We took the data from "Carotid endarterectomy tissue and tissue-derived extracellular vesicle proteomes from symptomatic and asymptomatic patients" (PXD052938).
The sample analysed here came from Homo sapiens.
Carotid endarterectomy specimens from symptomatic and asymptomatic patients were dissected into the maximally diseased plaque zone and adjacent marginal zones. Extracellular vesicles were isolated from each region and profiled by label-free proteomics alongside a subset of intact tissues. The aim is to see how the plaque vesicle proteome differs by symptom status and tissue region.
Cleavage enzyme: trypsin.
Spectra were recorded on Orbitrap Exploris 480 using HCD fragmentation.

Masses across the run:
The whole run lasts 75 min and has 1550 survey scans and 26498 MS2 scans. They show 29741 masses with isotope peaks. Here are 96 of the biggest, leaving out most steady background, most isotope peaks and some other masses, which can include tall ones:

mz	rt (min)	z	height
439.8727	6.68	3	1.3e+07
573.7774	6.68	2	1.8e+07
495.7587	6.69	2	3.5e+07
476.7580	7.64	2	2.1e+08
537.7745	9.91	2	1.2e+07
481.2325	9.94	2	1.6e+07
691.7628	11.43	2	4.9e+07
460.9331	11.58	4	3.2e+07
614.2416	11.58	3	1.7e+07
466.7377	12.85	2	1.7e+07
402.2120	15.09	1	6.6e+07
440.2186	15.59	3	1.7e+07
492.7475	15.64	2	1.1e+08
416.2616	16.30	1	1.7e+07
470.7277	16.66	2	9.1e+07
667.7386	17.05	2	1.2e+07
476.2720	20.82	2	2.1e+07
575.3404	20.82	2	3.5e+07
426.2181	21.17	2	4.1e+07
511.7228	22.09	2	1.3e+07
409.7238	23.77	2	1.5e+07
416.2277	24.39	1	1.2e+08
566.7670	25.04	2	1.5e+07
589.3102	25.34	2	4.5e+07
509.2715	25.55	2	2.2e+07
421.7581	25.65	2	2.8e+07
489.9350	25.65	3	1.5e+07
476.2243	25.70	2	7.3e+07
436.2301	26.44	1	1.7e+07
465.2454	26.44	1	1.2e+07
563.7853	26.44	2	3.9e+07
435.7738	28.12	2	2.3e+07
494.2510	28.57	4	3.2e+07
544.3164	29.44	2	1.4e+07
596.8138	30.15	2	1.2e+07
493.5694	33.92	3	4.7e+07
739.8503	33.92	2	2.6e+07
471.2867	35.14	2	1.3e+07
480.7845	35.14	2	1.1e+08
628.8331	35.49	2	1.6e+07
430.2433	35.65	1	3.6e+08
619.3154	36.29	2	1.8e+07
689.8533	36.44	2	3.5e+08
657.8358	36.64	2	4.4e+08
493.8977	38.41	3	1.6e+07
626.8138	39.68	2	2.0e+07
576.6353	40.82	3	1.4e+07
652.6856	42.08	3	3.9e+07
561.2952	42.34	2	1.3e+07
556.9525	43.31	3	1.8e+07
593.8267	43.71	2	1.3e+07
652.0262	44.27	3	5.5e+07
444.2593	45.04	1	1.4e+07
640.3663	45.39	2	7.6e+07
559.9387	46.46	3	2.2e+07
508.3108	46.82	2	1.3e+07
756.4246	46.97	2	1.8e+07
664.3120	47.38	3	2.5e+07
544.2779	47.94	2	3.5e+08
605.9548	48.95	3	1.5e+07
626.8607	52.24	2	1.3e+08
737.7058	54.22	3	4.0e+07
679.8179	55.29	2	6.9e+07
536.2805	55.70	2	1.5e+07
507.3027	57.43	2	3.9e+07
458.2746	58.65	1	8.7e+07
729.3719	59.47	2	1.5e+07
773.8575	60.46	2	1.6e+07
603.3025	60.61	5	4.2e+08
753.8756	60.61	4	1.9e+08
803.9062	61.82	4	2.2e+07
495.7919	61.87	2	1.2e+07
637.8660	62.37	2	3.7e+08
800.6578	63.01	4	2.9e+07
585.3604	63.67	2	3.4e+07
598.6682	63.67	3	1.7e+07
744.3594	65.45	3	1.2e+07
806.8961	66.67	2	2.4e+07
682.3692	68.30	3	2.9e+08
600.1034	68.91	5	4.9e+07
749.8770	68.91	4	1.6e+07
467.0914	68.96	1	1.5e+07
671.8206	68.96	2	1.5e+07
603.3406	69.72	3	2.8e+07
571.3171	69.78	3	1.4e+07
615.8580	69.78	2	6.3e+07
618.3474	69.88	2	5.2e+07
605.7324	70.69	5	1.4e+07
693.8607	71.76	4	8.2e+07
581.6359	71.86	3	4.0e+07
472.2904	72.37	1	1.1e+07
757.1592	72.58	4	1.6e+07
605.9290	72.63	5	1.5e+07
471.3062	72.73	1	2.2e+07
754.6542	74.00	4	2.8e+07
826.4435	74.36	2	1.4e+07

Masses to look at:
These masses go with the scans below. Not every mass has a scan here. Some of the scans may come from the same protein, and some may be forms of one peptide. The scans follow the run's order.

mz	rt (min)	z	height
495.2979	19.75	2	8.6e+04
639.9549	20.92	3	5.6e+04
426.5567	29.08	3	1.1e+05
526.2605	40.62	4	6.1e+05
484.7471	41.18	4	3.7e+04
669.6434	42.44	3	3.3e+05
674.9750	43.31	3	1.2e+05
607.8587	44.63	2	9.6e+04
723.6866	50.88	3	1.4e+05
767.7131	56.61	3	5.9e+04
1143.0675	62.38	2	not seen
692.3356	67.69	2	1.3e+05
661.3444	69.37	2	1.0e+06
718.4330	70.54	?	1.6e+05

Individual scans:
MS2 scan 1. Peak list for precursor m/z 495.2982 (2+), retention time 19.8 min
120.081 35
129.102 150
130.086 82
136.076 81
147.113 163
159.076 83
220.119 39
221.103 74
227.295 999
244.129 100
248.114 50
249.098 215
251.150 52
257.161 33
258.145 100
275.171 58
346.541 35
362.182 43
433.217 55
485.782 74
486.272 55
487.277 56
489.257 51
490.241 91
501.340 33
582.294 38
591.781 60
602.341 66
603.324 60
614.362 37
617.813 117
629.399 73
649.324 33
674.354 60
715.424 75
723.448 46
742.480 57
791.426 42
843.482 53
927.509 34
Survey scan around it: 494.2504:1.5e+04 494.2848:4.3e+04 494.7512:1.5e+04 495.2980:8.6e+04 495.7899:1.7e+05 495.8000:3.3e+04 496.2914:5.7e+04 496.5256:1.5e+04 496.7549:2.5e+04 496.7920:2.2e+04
Fragment ions:
- y1, 147.113
- y2, 275.171
- y4, 501.340
- b4, 489.257
- b5, 602.341
- b6, 715.424
- b7, 843.482
- y1-H2O, 129.102
- y1-NH3, 130.086
- y2-H2O, 257.161
- y2-NH3, 258.145
- Imm-F, 120.081
Suggested sequence: FQGRLLQK
ID confidence: 0.95
Also possible: n/a
Source protein: Eukaryotic translation initiation factor 3 subunit B (EIF3B, P55884)

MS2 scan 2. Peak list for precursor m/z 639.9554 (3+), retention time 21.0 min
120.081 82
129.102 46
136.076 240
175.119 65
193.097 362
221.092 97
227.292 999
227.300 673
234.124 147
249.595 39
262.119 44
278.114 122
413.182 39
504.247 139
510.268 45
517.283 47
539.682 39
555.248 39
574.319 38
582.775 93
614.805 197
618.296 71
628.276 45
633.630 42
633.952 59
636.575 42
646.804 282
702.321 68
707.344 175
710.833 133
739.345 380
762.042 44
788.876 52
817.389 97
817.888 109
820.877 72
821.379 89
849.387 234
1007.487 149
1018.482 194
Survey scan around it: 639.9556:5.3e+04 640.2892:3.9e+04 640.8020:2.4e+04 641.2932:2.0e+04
Fragment ions:
- y1, 175.119
- y4, 517.283
- y10++, 582.775
- y11++, 618.296
- y12++, 646.804
- y13++, 710.833
- y14++, 739.345
- y15++, 820.877
- y16++, 849.387
- b2, 221.092
- b3, 278.114
- y12-CH4SO++, 614.805
- y13-NH3++, 702.321
- y14-CH4SO++, 707.344
- y15-CH4SO++, 788.876
- y16-CH4SO++, 817.389
- a2, 193.097
- precursor-H2O+++, 633.952
- Imm-Y, 136.076
- y16-CH4SO++ isotope, 817.888
- y15++ isotope, 821.379
Suggested sequence: GYGYGQGAGTLNM(ox)DRGER
ID confidence: 0.99
Also possible: n/a
Source protein: Cysteine and glycine-rich protein 2 (CSRP2, Q16527)

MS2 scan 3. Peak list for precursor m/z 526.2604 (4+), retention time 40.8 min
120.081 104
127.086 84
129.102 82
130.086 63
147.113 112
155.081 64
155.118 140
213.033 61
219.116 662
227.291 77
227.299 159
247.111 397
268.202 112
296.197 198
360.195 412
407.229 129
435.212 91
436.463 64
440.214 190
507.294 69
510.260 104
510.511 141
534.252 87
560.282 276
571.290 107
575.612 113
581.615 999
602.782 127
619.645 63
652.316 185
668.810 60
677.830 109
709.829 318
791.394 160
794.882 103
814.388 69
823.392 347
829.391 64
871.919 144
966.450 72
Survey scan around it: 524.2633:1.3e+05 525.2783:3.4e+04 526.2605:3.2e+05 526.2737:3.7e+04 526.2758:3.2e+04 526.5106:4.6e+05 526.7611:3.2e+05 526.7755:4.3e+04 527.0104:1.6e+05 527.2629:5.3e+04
Fragment ions:
- y1, 147.113
- y3, 407.229
- y6, 829.391
- y7, 966.450
- y8++, 534.252
- y9++, 602.782
- y10++, 652.316
- y10+++, 435.212
- y11++, 709.829
- y13++, 794.882
- y14++, 823.392
- y15++, 871.919
- y15+++, 581.615
- y15++++, 436.463
- b2, 247.111
- b3, 360.195
- b6, 571.290
- y1-H2O, 129.102
- y1-NH3, 130.086
- y11-CH4SO++, 677.830
- y14-CH4SO++, 791.394
- y14-H2O++, 814.388
- b3-CH4SO, 296.197
- b6-CH4SO, 507.294
- a2, 219.116
- precursor-CH4SO++++, 510.260
- internal-PG-CO, 127.086
- internal-PG, 155.081
- internal-PGGID, 440.214
- Imm-F, 120.081
- precursor-CH4SO++++ isotope, 510.511
Suggested sequence: M(ox)VIPGGIDVHTHFQM(ox)PYK
ID confidence: 0.99
Also possible: n/a
Source protein: Dihydropyrimidinase-related protein 3 (DPYSL3, Q14195)

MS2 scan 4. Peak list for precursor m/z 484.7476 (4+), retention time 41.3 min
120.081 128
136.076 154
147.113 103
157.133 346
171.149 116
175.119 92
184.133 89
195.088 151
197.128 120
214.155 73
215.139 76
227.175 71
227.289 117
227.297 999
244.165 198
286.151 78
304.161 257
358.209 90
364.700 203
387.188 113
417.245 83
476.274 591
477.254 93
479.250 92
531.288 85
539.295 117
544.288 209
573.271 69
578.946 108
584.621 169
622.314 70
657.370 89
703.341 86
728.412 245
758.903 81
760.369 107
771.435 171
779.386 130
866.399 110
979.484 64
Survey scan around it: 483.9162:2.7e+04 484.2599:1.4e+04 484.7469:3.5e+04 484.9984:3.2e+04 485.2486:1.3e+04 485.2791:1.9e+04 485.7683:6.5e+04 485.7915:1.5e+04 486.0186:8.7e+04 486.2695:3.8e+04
Fragment ions:
- y1, 175.119
- y2, 304.161
- y3, 417.245
- y4, 531.288
- y6, 703.341
- y7, 866.399
- y8, 979.484
- y14++, 779.386
- y16+++, 584.621
- y17+++, 622.314
- b10++, 479.250
- b15++, 760.369
- y2-H2O, 286.151
- a2, 157.133
- a3, 214.155
- Imm-Y, 136.076
Suggested sequence: ALGHGVDLGHIYGDNLER
ID confidence: 0.99
Also possible: n/a
Source protein: Prostaglandin G/H synthase 1 (PTGS1, P23219)
Another precursor seems to contribute: QLALWNPK/2 at m/z 485.28, with y1 147.113, y2 244.165, y3 358.209, y4 544.288, y5 657.370, y6 728.412

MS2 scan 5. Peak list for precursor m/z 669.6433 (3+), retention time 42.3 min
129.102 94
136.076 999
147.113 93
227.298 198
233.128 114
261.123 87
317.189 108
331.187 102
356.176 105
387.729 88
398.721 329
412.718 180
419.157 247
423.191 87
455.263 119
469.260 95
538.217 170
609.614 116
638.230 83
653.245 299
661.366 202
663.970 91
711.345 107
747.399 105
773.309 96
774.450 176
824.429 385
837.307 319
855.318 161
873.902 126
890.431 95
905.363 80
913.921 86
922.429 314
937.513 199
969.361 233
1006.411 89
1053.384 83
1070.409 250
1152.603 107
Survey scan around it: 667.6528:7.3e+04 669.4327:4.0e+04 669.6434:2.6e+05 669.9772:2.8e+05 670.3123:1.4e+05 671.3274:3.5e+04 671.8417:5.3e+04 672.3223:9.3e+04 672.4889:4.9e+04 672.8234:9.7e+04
Fragment ions: none made
Suggested sequence: unknown

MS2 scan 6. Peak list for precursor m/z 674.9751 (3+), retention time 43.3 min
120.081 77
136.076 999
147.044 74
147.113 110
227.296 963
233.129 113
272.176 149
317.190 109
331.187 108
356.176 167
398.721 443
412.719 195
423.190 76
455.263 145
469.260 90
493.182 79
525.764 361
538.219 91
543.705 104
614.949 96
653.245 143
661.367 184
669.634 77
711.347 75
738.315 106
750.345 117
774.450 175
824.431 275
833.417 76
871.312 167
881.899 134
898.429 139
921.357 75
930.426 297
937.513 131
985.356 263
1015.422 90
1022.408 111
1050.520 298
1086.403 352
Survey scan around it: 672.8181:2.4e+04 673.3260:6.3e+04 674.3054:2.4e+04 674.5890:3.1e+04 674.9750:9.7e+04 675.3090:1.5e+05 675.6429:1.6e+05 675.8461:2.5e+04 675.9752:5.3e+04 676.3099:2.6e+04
Fragment ions: none made
Suggested sequence: unassigned

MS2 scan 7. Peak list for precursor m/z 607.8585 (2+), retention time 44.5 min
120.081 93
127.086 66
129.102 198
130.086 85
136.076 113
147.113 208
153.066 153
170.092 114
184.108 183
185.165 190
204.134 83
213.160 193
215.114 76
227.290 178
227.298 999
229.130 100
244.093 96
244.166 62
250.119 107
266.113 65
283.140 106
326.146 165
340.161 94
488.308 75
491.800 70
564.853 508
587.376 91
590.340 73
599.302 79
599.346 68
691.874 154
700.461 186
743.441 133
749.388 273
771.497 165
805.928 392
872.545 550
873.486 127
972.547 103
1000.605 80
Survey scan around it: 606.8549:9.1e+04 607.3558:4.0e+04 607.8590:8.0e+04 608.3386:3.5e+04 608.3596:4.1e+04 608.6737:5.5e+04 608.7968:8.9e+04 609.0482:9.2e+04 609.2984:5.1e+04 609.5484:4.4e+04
Fragment ions:
- y1, 147.113
- y2, 204.134
- y6, 587.376
- y7, 700.461
- y8, 771.497
- y9, 872.545
- y10, 1000.605
- y1-H2O, 129.102
- y1-NH3, 130.086
- y10-H2O++, 491.800
- precursor-NH3++, 599.346
Suggested sequence: DVQTALALAKGK
ID confidence: 0.99
Also possible: n/a
Source protein: 3-hydroxyacyl-CoA dehydrogenase type-2 (HSD17B10, Q99714)

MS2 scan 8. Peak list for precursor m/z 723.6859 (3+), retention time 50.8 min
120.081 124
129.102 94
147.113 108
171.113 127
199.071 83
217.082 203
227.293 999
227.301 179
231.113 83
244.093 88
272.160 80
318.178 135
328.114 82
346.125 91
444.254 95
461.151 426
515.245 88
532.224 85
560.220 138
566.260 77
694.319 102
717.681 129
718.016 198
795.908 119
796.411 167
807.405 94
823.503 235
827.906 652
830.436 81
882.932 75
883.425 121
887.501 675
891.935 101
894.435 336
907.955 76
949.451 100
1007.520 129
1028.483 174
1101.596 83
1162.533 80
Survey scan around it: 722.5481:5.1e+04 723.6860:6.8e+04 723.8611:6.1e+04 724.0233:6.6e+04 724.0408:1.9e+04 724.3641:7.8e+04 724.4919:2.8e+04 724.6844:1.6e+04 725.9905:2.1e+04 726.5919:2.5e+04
Fragment ions:
- y1, 147.113
- y5, 566.260
- y6, 694.319
- y7, 807.405
- y8, 894.435
- y9, 1007.520
- y15++, 827.906
- y16++, 891.935
- y17++, 949.451
- y19++, 1028.483
- b2, 171.113
- b3, 272.160
- b5, 515.245
- b11, 1162.533
- y1-H2O, 129.102
- y8-CH4SO, 830.436
- y15-CH4SO++, 795.908
- y16-H2O++, 882.932
- y16-NH3++, 883.425
- precursor-H2O+++, 717.681
- precursor-NH3+++, 718.016
- y15-CH4SO++ isotope, 796.411
Suggested sequence: LGTDQPLDQATISLQM(ox)GTNK, carrying a sodium ion in place of a proton (+21.982 Da) at an undetermined site
ID confidence: 0.90
Also possible: n/a
Source protein: Calponin-1 (CNN1, P51911)

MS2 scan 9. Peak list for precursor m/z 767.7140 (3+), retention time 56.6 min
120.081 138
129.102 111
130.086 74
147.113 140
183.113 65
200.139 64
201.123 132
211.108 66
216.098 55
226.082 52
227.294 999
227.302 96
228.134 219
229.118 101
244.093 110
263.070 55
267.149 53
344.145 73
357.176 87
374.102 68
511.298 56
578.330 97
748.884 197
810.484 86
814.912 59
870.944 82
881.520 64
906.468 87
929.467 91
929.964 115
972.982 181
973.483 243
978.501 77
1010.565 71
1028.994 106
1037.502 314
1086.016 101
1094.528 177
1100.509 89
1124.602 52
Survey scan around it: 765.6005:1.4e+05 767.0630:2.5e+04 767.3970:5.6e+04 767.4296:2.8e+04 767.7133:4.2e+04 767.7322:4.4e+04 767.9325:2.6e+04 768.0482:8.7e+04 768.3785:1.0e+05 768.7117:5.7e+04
Fragment ions:
- y1, 147.113
- y5, 578.330
- y13++, 814.912
- y15++, 929.467
- y16++, 972.982
- y17++, 1037.502
- y18++, 1094.528
- b2, 228.134
- b3, 357.176
- y1-H2O, 129.102
- y1-NH3, 130.086
- y12-H2O++, 748.884
- y17-NH3++, 1028.994
- y18-NH3++, 1086.016
- b2-NH3, 211.108
- a2, 200.139
- internal-NE-CO, 216.098
- internal-NE-H2O, 226.082
- internal-NE, 244.093
- Imm-F, 120.081
- y15++ isotope, 929.964
- y16++ isotope, 973.483
Suggested sequence: INESTQNW(ox)HQLENIGNFIK
ID confidence: 0.30
Also possible: n/a
Source protein: Calponin-1 (CNN1, P51911), if the peptide is right

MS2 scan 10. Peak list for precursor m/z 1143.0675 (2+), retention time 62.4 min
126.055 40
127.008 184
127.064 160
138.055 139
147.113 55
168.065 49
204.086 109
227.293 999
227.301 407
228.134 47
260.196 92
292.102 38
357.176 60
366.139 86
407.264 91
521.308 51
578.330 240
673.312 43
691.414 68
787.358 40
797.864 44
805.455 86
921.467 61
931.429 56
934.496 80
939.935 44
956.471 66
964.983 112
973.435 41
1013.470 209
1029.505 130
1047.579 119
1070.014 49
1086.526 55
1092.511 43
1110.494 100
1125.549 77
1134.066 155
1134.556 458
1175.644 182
Fragment ions:
- y1, 147.113
- y2, 260.196
- y3, 407.264
- y4, 521.308
- y5, 578.330
- y6, 691.414
- y7, 805.455
- y8, 934.496
- y9, 1047.579
- y10, 1175.644
- y15++, 921.467
- y16++, 964.983
- y17++, 1029.505
- y18++, 1086.526
- b2, 228.134
- b3, 357.176
- b6, 673.312
- b7, 787.358
- b8, 973.435
- b9, 1110.494
- b13++, 797.864
- b16++, 939.935
- b17++, 1013.470
- b18++, 1070.014
- y16-NH3++, 956.471
- b16-NH3++, 931.429
- precursor-H2O++, 1134.066
- precursor-NH3++, 1134.556
Suggested sequence: INESTQNWHQLENIGNFIK
ID confidence: 0.99
Also possible: n/a
Source protein: Calponin-1 (CNN1, P51911)

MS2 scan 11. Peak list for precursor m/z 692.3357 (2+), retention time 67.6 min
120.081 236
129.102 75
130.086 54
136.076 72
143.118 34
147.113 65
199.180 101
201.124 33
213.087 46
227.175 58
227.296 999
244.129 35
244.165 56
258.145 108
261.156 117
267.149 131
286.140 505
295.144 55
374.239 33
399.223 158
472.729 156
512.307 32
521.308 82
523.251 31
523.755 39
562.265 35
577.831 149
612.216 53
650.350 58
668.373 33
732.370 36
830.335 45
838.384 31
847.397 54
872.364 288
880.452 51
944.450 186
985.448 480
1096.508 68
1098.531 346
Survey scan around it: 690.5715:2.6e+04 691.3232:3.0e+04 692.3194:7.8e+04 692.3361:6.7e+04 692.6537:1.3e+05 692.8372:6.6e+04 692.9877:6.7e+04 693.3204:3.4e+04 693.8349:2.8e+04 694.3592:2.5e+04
Fragment ions:
- y1, 147.113
- y2, 261.156
- y3, 374.239
- y4, 521.308
- y5, 650.350
- y6, 872.364
- y7, 985.448
- y8, 1098.531
- b3, 286.140
- b4, 399.223
- b5, 512.307
- y1-H2O, 129.102
- y1-NH3, 130.086
- y2-NH3, 244.129
- a3, 258.145
- internal-II-CO, 199.180
- internal-II, 227.175
- internal-LC(cys)EF, 612.216
- Imm-F, 120.081
Suggested sequence: DGIILC(cys)EFINK
ID confidence: 0.90
Also possible: n/a
Source protein: Calponin-1 (CNN1, P51911)

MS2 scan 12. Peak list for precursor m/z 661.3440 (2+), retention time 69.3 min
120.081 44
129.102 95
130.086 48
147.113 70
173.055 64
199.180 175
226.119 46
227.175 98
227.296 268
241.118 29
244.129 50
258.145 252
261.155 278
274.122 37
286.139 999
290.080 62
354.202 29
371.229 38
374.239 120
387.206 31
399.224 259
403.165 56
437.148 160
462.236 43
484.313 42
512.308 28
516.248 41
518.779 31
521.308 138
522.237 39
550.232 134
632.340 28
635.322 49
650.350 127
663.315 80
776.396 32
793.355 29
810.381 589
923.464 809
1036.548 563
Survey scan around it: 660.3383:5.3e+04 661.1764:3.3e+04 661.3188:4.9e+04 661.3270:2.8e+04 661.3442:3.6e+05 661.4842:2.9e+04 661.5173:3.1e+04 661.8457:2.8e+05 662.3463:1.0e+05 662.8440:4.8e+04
Against scan 11, the neutral mass is about 61.98 Da lighter. The peaks in common include scan 11's b3, b4, b5, y1, y2, y3, y4 and y5. Moved by the same mass: scan 11's y6 to 810.381, y7 to 923.464, y8 to 1036.548.
Fragment ions:
- y1, 147.113
- y2, 261.155
- y3, 374.239
- y4, 521.308
- y5, 650.350
- y6, 810.381
- y7, 923.464
- y7++, 462.236
- y8, 1036.548
- y8++, 518.779
- b2, 173.055
- b3, 286.139
- b4, 399.224
- b5, 512.308
- y1-H2O, 129.102
- y1-NH3, 130.086
- y2-NH3, 244.129
- y5-H2O, 632.340
- y6-NH3, 793.355
- a3, 258.145
- a4, 371.229
- a5, 484.313
- internal-II-CO, 199.180
- internal-II, 227.175
- internal-LC(cam), 274.122
- internal-C(cam)E, 290.080
- internal-ILC(cam), 387.206
- internal-LC(cam)E, 403.165
- internal-C(cam)EF, 437.148
- internal-ILC(cam)E, 516.248
- internal-LC(cam)EF, 550.232
- Imm-F, 120.081
Suggested sequence: DGIILC(cam)EFINK
ID confidence: 0.99
Also possible: n/a
Source protein: Calponin-1 (CNN1, P51911)

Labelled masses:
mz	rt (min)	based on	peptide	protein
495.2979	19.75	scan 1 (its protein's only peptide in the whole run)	FQGRLLQK	EIF3B (rests on one peptide)
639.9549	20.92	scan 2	GYGYGQGAGTLNM(ox)DRGER	CSRP2
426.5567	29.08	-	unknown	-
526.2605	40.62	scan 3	M(ox)VIPGGIDVHTHFQM(ox)PYK	DPYSL3
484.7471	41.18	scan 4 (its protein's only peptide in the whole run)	ALGHGVDLGHIYGDNLER	PTGS1 (rests on one peptide)
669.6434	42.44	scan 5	unknown	-
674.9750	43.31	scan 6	unknown	-
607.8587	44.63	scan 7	DVQTALALAKGK	HSD17B10
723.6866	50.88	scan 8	LGTDQPLDQATISLQM(ox)GTNK, carrying a sodium ion in place of a proton (+21.982 Da) at an undetermined site	CNN1
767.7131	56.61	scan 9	INESTQNW(ox)HQLENIGNFIK (only a guess)	CNN1, if the peptide is right
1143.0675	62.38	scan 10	INESTQNWHQLENIGNFIK	CNN1
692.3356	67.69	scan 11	DGIILC(cys)EFINK	CNN1
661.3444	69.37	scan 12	DGIILC(cam)EFINK	CNN1
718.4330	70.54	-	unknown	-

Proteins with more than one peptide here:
- Scans 8, 10, 11 and 12: 3 peptides of Calponin-1 (CNN1, P51911). These scans cover residues 56-66, 75-93 and 193-212 of its 297 residues. Scan 9 may belong here too.